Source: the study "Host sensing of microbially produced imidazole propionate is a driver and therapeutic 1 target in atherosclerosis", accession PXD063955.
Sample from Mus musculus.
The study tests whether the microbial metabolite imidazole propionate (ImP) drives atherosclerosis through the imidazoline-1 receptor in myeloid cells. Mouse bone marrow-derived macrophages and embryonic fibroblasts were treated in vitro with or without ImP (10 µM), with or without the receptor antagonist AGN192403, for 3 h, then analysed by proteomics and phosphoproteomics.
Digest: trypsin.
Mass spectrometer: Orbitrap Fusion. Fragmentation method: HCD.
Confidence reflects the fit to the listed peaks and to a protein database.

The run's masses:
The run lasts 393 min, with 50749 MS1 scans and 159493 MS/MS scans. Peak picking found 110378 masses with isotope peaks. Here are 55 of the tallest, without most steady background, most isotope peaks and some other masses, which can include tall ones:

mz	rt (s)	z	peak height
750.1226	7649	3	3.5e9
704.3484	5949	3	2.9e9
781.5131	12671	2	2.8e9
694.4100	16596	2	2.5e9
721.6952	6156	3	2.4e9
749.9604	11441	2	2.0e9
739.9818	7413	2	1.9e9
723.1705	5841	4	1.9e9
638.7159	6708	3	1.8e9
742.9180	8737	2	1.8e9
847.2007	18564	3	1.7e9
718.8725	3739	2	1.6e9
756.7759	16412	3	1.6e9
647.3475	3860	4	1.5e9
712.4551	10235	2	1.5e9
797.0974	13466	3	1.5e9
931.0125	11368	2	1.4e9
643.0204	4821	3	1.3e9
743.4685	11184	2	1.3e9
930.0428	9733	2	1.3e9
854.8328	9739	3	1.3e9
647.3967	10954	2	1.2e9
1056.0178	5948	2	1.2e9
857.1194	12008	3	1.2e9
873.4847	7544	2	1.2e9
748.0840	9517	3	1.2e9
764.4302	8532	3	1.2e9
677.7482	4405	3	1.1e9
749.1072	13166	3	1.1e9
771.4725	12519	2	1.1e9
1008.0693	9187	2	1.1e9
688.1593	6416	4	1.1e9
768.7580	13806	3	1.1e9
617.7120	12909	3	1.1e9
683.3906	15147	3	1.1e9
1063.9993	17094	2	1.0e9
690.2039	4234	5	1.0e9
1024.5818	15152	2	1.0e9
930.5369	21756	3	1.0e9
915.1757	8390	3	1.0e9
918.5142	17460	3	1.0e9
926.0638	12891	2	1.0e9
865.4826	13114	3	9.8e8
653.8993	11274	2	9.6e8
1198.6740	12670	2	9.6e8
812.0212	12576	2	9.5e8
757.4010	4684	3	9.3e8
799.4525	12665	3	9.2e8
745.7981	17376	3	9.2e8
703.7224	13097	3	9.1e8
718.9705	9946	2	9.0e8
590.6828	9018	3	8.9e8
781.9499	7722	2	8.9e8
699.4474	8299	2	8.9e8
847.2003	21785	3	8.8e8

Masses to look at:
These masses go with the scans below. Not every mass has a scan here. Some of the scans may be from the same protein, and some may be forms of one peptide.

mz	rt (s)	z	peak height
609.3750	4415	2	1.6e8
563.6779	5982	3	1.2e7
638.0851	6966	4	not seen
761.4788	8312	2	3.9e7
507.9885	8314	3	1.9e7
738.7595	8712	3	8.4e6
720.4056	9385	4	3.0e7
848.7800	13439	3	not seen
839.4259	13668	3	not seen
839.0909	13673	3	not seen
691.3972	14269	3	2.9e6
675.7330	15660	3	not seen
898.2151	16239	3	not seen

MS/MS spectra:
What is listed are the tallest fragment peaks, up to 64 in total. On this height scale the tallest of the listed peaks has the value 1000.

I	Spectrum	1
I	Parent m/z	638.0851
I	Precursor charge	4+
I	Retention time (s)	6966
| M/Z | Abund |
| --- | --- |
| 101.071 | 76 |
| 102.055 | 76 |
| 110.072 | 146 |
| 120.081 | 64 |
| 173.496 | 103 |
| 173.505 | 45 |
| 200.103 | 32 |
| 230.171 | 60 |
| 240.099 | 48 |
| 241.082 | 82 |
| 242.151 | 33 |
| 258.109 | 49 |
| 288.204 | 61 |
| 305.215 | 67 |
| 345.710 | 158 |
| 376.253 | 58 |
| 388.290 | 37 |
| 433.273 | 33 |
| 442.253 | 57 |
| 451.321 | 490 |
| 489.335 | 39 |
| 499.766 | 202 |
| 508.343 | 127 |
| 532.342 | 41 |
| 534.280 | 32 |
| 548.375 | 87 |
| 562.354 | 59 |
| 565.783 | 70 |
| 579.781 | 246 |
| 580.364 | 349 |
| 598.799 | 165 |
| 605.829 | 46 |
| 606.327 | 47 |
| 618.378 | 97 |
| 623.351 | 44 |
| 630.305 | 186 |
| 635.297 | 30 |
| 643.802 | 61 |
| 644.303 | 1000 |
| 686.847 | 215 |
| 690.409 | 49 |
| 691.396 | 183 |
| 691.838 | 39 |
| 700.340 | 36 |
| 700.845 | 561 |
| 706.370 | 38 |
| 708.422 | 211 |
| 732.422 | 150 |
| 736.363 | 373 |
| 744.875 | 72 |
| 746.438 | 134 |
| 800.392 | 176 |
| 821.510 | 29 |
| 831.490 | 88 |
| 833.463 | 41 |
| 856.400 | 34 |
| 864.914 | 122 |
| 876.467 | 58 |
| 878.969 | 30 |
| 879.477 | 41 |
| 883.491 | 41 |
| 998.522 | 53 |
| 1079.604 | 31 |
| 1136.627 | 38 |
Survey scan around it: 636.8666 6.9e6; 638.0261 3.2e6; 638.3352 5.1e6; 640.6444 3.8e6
Peaks accounted for:
451.321 → y1
580.364 → y2
708.422 → y3
821.510 → y4
376.253 → b1
489.335 → b2
618.378 → b3
746.438 → b4
883.491 → b5
442.253 → b5²⁺
998.522 → b6
499.766 → b6²⁺
579.781 → b7²⁺
644.303 → b8²⁺
700.845 → b9²⁺
736.363 → b10²⁺
800.392 → b11²⁺
864.914 → b12²⁺
562.354 → y2-H2O
690.409 → y3-H2O
691.396 → y3-NH3
345.710 → y3-H2O²⁺
623.351 → y8-NH3²⁺
635.297 → b8-H2O²⁺
691.838 → b9-H2O²⁺
856.400 → b12-NH3²⁺
200.103 → internal-AQ
240.099 → internal-EQ-H2O
242.151 → internal-IQ
258.109 → internal-EQ
101.071 → imm Q
102.055 → imm E
110.072 → imm H
305.215 → cleaved tag
Best candidate: (tmtpro)-ALEQHDC(cam)EIAQEIQEK(tmtpro)
Probability correct: 0.99
Source protein: Coiled-coil domain-containing protein 50 (Ccdc50, Q810U5)

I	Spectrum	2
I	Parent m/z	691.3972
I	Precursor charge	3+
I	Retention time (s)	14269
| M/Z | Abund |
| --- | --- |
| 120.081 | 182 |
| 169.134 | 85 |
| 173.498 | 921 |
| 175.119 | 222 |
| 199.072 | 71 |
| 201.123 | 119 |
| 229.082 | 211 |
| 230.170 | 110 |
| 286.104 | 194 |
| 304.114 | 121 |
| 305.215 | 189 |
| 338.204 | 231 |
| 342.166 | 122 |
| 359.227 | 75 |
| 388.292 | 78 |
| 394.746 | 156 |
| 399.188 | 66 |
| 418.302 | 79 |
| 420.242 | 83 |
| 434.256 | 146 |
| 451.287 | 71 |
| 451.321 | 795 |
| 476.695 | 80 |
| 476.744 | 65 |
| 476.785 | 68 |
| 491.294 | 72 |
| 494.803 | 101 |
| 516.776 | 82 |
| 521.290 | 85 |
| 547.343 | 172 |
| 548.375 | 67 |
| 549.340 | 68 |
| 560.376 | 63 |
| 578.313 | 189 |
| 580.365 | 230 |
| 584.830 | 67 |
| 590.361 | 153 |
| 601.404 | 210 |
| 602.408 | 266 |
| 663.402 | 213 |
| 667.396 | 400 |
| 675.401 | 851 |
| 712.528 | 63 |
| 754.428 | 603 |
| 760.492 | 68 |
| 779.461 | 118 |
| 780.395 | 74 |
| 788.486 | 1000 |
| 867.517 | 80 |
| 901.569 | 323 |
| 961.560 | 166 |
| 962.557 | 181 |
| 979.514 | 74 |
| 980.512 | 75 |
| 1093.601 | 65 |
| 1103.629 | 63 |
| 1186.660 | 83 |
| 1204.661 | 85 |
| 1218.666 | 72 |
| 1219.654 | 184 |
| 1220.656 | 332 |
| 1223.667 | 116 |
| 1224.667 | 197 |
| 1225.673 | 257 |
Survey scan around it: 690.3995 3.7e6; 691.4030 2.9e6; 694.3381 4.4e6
Peaks accounted for:
451.321 → y1
580.365 → y2
667.396 → y3
754.428 → y4
867.517 → y5
434.256 → b1
547.343 → b2
675.401 → b3
788.486 → b4
901.569 → b5
1103.629 → b7
1186.660 → b8-H2O
760.492 → a4
286.104 → internal-SDT-H2O
304.114 → internal-SDT
305.215 → cleaved tag
Best candidate: (tmtpro)-ELQLLSDTLSSEK(tmtpro) picked at isotope +1
Probability correct: 0.99
Source protein: LEK1 (Cenpf, Q155P7)

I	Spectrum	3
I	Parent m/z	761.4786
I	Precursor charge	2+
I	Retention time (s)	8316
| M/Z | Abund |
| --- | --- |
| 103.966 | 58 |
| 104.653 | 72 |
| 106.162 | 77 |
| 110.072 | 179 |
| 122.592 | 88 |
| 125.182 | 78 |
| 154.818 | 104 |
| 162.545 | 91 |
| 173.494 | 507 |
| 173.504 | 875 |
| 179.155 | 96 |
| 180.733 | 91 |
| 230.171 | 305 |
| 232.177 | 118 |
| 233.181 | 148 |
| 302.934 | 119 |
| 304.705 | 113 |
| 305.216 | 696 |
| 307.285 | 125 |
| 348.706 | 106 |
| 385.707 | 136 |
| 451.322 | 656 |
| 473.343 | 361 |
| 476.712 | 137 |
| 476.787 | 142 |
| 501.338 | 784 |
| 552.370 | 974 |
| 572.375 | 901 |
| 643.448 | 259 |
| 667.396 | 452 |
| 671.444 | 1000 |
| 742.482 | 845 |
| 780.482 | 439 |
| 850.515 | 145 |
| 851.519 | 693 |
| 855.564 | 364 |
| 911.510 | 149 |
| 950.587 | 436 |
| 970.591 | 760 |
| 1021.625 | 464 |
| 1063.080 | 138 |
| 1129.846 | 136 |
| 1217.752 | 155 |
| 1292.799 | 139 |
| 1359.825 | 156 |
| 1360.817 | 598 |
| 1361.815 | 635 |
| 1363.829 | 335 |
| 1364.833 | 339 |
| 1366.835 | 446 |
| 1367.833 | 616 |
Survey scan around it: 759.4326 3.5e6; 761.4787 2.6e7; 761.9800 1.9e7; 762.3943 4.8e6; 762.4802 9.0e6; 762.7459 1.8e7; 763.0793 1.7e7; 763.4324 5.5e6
Peaks accounted for:
451.322 → y1
552.370 → y2
667.396 → y3
780.482 → y4
851.519 → y5
950.587 → y6
1021.625 → y7
501.338 → b2
572.375 → b3
671.444 → b4
742.482 → b5
855.564 → b6
970.591 → b7
473.343 → a2
643.448 → a4
305.216 → cleaved tag
Best candidate: (tmtpro)-PVAVALDTK(tmtpro)
Probability correct: 0.90
Source protein: Pyruvate kinase PKM (Pkm, P52480)

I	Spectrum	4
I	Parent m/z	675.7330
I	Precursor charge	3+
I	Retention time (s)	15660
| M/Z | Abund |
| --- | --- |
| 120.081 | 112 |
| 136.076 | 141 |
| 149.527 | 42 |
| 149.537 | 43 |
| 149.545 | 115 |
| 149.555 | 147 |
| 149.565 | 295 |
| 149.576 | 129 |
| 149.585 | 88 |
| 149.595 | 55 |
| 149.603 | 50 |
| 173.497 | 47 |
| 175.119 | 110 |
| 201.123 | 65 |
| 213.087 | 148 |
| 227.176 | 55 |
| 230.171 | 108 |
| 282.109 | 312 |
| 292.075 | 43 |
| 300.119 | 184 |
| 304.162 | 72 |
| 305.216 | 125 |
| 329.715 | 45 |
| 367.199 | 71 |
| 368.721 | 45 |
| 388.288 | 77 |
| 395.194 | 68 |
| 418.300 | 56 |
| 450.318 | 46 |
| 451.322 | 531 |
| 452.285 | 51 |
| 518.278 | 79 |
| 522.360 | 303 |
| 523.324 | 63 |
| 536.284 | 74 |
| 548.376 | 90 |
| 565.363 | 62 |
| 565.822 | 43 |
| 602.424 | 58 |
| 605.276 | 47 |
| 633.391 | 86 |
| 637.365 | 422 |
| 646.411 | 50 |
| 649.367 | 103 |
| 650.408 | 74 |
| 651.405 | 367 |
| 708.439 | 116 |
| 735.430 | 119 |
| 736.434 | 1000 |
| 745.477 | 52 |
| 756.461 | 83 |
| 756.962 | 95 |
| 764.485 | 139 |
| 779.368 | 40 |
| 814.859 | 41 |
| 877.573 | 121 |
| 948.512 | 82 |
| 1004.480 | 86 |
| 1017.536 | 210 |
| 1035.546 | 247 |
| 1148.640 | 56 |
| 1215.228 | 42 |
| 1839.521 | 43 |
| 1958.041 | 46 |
Peaks accounted for:
451.322 → y1
522.360 → y2
651.405 → y3
764.485 → y4
877.573 → y5
452.285 → b1
523.324 → b2
637.365 → b3
736.434 → b4
948.512 → b6
1035.546 → b7
1148.640 → b8
633.391 → y3-H2O
1017.536 → b7-H2O
708.439 → a4
201.123 → internal-SI
213.087 → internal-PD
227.176 → internal-IL
282.109 → internal-PDS-H2O
300.119 → internal-PDS
120.081 → imm F
305.216 → cleaved tag
Best candidate: (tmtpro)-FANVPDSILLEAK(tmtpro)
Probability correct: 0.99
Source protein: Pogo transposable element with ZNF domain (Pogz, Q8BZH4)

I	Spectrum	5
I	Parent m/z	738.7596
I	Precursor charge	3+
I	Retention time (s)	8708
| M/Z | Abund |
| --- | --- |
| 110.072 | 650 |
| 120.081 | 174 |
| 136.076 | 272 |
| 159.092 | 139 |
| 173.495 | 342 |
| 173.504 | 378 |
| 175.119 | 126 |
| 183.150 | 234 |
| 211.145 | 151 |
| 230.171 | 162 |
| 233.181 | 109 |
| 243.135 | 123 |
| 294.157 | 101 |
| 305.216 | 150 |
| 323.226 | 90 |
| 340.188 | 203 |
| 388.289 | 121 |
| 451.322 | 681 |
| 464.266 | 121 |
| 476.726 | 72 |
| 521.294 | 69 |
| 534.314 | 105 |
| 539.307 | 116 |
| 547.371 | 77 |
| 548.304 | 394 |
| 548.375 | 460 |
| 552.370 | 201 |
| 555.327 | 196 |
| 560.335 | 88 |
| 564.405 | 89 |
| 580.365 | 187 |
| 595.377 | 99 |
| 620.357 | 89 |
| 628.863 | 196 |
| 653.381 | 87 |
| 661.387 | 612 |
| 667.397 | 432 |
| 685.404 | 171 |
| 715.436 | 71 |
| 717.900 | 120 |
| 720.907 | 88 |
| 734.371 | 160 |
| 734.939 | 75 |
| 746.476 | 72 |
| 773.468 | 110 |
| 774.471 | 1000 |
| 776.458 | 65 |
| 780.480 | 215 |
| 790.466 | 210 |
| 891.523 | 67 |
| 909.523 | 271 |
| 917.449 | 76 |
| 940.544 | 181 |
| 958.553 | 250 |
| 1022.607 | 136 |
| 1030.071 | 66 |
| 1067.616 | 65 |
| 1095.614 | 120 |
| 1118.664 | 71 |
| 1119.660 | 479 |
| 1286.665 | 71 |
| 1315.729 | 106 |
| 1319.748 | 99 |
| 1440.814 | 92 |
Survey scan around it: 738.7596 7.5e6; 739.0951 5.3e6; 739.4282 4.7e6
Peaks accounted for:
451.322 → y1
580.365 → y2
667.397 → y3
780.480 → y4
909.523 → y5
1022.607 → y6
1119.660 → y7
560.335 → y7²⁺
628.863 → y8²⁺
1440.814 → y10
720.907 → y10²⁺
548.304 → b2
661.387 → b3
774.471 → b4
958.553 → b6
1095.614 → b7
653.381 → b9²⁺
717.900 → b10²⁺
891.523 → y5-H2O
620.357 → y8-NH3²⁺
940.544 → b6-H2O
539.307 → b7-H2O²⁺
746.476 → a4
1067.616 → a7
183.150 → internal-LP-CO
211.145 → internal-LP
243.135 → internal-EL
340.188 → internal-PLE
110.072 → imm H
305.216 → cleaved tag
Best candidate: (tmtpro)-NELLPSHPLELSEK(tmtpro)
Probability correct: 0.99
Source protein: Proteasome maturation protein (Pomp, Q9CQT5)

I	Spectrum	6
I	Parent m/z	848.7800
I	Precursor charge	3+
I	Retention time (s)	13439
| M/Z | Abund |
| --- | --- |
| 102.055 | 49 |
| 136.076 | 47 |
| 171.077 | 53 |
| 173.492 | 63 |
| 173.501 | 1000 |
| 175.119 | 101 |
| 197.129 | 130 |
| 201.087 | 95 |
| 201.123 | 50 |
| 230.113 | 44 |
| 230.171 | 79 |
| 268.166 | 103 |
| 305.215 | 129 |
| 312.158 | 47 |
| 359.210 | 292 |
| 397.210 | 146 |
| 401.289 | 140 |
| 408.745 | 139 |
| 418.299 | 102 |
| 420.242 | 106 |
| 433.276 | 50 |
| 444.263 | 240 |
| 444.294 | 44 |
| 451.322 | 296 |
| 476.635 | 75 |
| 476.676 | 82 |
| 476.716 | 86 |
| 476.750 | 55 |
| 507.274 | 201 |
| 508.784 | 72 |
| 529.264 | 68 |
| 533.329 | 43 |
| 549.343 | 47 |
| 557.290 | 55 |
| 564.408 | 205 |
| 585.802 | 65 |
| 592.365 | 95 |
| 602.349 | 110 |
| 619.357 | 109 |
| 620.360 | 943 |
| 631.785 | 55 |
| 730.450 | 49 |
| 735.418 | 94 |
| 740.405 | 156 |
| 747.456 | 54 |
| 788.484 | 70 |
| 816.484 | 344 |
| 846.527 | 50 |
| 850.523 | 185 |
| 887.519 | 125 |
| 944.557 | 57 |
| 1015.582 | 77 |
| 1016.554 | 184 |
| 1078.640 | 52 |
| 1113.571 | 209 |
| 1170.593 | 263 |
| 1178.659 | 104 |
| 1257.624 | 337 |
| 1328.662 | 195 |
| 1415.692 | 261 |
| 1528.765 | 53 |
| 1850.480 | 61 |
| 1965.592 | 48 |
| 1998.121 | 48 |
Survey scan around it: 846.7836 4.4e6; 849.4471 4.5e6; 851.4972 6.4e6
Peaks accounted for:
175.119 → y1
401.289 → y3
740.405 → y6
1113.571 → y9
557.290 → y9²⁺
1170.593 → y10
585.802 → y10²⁺
1257.624 → y11
1328.662 → y12
1415.692 → y13
1528.765 → y14
420.242 → b1
507.274 → b2
620.360 → b3
816.484 → b5
887.519 → b6
1016.554 → b7
602.349 → b3-H2O
592.365 → a3
788.484 → a5
197.129 → internal-PV
201.087 → internal-AE
201.123 → internal-SI
268.166 → internal-PVA
397.210 → internal-PVAE
102.055 → imm E
305.215 → cleaved tag
Best candidate: (tmtpro)-DSIPVAELSASGPFESHDLLR
Probability correct: 0.99
Source protein: Proteasome maturation protein (Pomp, Q9CQT5)

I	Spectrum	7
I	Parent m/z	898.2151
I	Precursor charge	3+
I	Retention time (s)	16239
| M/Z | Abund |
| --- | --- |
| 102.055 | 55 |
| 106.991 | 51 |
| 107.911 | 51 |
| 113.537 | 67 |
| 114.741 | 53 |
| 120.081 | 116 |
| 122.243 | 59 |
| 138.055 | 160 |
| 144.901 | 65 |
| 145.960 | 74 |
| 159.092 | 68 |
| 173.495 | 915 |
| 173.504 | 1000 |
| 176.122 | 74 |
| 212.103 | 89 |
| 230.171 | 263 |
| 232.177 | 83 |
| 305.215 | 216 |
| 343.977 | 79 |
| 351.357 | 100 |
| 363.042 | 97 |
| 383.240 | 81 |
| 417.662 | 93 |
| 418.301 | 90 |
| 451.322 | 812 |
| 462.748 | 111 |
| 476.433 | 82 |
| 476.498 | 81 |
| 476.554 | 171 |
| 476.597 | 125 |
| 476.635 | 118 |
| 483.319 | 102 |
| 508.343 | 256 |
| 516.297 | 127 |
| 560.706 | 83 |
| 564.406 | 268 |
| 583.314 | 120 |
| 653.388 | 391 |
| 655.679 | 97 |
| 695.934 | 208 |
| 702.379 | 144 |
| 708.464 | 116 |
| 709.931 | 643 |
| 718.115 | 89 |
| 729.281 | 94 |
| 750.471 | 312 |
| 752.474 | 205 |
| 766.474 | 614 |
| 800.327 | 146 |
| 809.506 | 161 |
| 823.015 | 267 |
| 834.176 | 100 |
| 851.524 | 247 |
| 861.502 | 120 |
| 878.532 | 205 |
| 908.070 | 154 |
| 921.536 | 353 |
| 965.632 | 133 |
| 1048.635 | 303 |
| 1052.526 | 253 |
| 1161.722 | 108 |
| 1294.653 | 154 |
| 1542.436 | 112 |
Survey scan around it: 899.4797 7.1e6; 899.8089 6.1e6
Peaks accounted for:
451.322 → y1
564.406 → y2
750.471 → y4
878.532 → y5
1048.635 → y7
1161.722 → y8
965.632 → b3
483.319 → b3²⁺
653.388 → b6²⁺
709.931 → b7²⁺
766.474 → b8²⁺
823.015 → b9²⁺
851.524 → b10²⁺
908.070 → b11²⁺
861.502 → y5-NH3
102.055 → imm E
305.215 → cleaved tag
Best candidate: (tmtpro)-DIK(tmtpro)PENLLLGLQGELK(tmtpro)
Probability correct: 0.99
Source protein: Aurora kinase B (Aurkb, O70126)

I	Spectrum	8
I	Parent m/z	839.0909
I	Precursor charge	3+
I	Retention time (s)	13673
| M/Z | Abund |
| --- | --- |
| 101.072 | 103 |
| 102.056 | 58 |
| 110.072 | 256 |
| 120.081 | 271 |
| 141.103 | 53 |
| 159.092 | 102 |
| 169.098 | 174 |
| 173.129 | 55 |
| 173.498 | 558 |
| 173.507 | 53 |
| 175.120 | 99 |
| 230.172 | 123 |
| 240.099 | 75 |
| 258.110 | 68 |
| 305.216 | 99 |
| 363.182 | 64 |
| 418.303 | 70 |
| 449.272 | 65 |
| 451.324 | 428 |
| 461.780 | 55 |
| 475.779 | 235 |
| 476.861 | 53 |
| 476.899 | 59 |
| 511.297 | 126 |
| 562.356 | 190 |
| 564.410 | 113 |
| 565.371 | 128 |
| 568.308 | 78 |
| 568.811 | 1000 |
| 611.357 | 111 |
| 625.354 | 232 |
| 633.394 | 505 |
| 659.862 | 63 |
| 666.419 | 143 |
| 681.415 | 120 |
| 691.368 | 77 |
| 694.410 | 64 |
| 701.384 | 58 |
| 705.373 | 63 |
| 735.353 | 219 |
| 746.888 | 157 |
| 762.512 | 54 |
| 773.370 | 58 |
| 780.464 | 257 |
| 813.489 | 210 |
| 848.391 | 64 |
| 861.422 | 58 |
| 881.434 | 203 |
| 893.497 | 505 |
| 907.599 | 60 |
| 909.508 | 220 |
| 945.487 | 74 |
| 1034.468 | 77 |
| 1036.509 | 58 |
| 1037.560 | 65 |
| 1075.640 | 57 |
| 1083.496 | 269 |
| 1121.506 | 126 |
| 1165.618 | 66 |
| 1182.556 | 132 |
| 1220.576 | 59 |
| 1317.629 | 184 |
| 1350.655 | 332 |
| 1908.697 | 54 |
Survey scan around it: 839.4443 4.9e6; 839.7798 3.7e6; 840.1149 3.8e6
Peaks accounted for:
175.120 → y1
363.182 → y3
881.434 → y8
1083.496 → y10
1182.556 → y11
1350.655 → y13
449.272 → b2
562.356 → b3
633.394 → b4
780.464 → b5
909.508 → b6
1037.560 → b7
1165.618 → b8
101.072 → imm Q
102.056 → imm E
120.081 → imm F
305.216 → cleaved tag
Best candidate: (tmtpro)-GSLAFEQQPAVSDSFANVMGR
Probability correct: 0.99
Source protein: LEK1 (Cenpf, Q155P7)
Probably mixed in: (tmtpro)-LFTFHADIC(cam)TLPDTEK(tmtpro) (3+), giving y1 451.324, b2 565.371, b3 666.419, y3 681.415, b4 813.489, y5 893.497

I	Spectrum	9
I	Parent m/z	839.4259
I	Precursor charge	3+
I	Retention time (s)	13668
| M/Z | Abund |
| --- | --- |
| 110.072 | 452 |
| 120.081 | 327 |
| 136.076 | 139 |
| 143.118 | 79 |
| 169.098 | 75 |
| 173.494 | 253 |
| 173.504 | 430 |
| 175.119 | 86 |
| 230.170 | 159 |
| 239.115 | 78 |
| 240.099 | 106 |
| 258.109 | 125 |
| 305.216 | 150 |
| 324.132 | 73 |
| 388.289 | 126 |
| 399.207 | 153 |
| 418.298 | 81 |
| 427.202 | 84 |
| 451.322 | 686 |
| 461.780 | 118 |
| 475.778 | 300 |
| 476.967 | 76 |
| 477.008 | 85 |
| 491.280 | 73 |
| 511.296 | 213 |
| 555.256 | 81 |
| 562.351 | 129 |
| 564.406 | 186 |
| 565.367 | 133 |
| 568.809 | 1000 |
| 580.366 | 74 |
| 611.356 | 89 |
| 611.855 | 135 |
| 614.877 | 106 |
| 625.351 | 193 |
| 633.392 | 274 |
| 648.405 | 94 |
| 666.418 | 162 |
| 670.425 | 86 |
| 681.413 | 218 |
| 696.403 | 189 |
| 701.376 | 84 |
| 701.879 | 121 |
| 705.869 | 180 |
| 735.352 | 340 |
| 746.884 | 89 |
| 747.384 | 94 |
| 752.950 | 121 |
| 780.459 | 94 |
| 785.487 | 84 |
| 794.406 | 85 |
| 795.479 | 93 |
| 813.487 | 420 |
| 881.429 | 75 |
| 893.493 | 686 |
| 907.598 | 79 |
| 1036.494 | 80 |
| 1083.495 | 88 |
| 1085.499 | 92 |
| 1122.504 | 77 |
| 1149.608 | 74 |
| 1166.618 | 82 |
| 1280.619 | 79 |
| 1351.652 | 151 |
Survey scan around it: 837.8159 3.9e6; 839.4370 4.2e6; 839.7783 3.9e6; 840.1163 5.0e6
Peaks accounted for:
175.119 → y1
794.406 → y7
881.429 → y8
1083.495 → y10
562.351 → b3
633.392 → b4
780.459 → b5
120.081 → imm F
305.216 → cleaved tag
Best candidate: (tmtpro)-GSLAFEQQPAVSDSFANVMGR picked at isotope +1
Probability correct: 0.70
Source protein: LEK1 (Cenpf, Q155P7), if the peptide is right

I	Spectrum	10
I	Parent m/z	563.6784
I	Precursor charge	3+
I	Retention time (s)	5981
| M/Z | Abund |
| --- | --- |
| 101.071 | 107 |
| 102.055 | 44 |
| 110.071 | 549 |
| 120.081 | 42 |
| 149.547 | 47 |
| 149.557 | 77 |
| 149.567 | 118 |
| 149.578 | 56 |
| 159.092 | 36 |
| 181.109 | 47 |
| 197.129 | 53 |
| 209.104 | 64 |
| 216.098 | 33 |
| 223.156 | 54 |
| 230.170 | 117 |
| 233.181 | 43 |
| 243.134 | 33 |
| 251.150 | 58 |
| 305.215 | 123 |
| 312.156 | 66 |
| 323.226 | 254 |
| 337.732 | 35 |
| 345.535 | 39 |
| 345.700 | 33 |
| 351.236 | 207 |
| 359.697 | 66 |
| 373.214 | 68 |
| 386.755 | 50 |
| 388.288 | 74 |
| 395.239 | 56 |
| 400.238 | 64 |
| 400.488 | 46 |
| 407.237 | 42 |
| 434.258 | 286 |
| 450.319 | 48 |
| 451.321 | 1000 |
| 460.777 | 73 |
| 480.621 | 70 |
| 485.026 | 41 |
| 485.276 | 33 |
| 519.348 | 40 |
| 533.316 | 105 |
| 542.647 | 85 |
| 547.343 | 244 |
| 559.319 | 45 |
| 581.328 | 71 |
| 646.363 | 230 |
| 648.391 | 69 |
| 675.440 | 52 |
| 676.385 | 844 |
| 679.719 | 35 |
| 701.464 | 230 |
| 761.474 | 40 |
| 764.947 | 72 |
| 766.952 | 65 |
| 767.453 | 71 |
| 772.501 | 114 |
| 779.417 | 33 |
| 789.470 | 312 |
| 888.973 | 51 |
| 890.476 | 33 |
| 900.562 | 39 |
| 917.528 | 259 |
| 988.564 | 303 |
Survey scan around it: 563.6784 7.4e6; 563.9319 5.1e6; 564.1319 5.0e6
Peaks accounted for:
451.321 → y1
701.464 → y3
351.236 → y3²⁺
772.501 → y4
386.755 → y4²⁺
900.562 → y5
434.258 → b1
547.343 → b2
676.385 → b3
789.470 → b4
917.528 → b5
988.564 → b6
519.348 → a2
648.391 → a3
761.474 → a4
181.109 → internal-AH-CO
209.104 → internal-AH
223.156 → internal-HL-CO
243.134 → internal-IE
251.150 → internal-HL
101.071 → imm Q
102.055 → imm E
110.071 → imm H
305.215 → cleaved tag
Best candidate: (tmtpro)-EIEIQAHLK(tmtpro)
Probability correct: 0.99
Source protein: Aurora kinase B (Aurkb, O70126)

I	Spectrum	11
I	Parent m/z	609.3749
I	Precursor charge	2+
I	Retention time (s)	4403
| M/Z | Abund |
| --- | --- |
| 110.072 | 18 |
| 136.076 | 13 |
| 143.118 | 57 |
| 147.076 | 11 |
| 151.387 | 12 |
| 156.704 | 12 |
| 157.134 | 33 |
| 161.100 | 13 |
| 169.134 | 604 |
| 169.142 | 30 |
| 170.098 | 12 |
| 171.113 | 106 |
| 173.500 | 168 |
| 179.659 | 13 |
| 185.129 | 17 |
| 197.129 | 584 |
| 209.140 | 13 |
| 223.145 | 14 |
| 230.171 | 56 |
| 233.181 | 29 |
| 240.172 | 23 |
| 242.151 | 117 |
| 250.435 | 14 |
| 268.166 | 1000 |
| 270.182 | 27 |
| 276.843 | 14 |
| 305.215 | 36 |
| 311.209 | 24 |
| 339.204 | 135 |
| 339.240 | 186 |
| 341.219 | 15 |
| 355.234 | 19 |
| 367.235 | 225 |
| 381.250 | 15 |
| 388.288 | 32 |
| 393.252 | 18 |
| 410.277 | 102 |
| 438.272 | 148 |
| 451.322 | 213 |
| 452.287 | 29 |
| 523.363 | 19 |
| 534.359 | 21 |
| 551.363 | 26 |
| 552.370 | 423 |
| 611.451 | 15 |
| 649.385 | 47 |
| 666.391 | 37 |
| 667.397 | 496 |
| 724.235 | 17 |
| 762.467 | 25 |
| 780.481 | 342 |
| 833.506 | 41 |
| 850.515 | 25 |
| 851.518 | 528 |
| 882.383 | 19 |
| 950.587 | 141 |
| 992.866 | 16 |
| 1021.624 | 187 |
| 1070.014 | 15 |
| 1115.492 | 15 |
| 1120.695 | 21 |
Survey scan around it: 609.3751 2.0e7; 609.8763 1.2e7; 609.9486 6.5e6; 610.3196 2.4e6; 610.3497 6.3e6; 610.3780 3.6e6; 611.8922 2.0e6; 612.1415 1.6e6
Peaks accounted for:
451.322 → y1
552.370 → y2
667.397 → y3
780.481 → y4
950.587 → y6
268.166 → b3
381.250 → b4
438.272 → b5
666.391 → b7
534.359 → y2-H2O
649.385 → y3-H2O
762.467 → y4-H2O
240.172 → a3
410.277 → a5
143.118 → internal-LG-CO
171.113 → internal-LG
305.215 → cleaved tag
Best candidate: GPLLGIDTK(tmtpro)
Probability correct: 0.50
Lower-ranked matches: GPLLGITDK(tmtpro) (confidence 0.25)

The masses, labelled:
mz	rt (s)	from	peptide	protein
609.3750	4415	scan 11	GPLLGIDTK(tmtpro) (uncertain)	-
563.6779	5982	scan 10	(tmtpro)-EIEIQAHLK(tmtpro)	Aurkb
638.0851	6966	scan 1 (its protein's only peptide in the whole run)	(tmtpro)-ALEQHDC(cam)EIAQEIQEK(tmtpro)	Ccdc50 (rests on one peptide)
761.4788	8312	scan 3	(tmtpro)-PVAVALDTK(tmtpro)	Pkm
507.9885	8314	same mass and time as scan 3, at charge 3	(tmtpro)-PVAVALDTK(tmtpro)	Pkm
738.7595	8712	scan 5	(tmtpro)-NELLPSHPLELSEK(tmtpro)	Pomp
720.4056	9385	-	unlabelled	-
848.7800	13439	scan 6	(tmtpro)-DSIPVAELSASGPFESHDLLR	Pomp
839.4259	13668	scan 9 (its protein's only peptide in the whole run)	(tmtpro)-GSLAFEQQPAVSDSFANVMGR picked at isotope +1 (uncertain)	Cenpf, if the peptide is right (rests on one peptide)
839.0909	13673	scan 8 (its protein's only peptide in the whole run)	(tmtpro)-GSLAFEQQPAVSDSFANVMGR	Cenpf (rests on one peptide)
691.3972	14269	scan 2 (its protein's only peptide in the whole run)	(tmtpro)-ELQLLSDTLSSEK(tmtpro) picked at isotope +1	Cenpf (rests on one peptide)
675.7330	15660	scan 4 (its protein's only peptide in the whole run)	(tmtpro)-FANVPDSILLEAK(tmtpro)	Pogz (rests on one peptide)
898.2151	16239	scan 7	(tmtpro)-DIK(tmtpro)PENLLLGLQGELK(tmtpro)	Aurkb

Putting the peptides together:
- Scans 2 and 8: 2 peptides of LEK1 (Cenpf, Q155P7). These scans cover residues 789-809 and 949-961 of its 2997 residues. Scan 9 may belong here too.
- Scans 5 and 6: 2 peptides of Proteasome maturation protein (Pomp, Q9CQT5). These scans cover residues 12-32 and 40-53 of its 141 residues.
- Scans 7 and 10: 2 peptides of Aurora kinase B (Aurkb, O70126). These scans cover residues 130-138 and 205-220 of its 345 residues.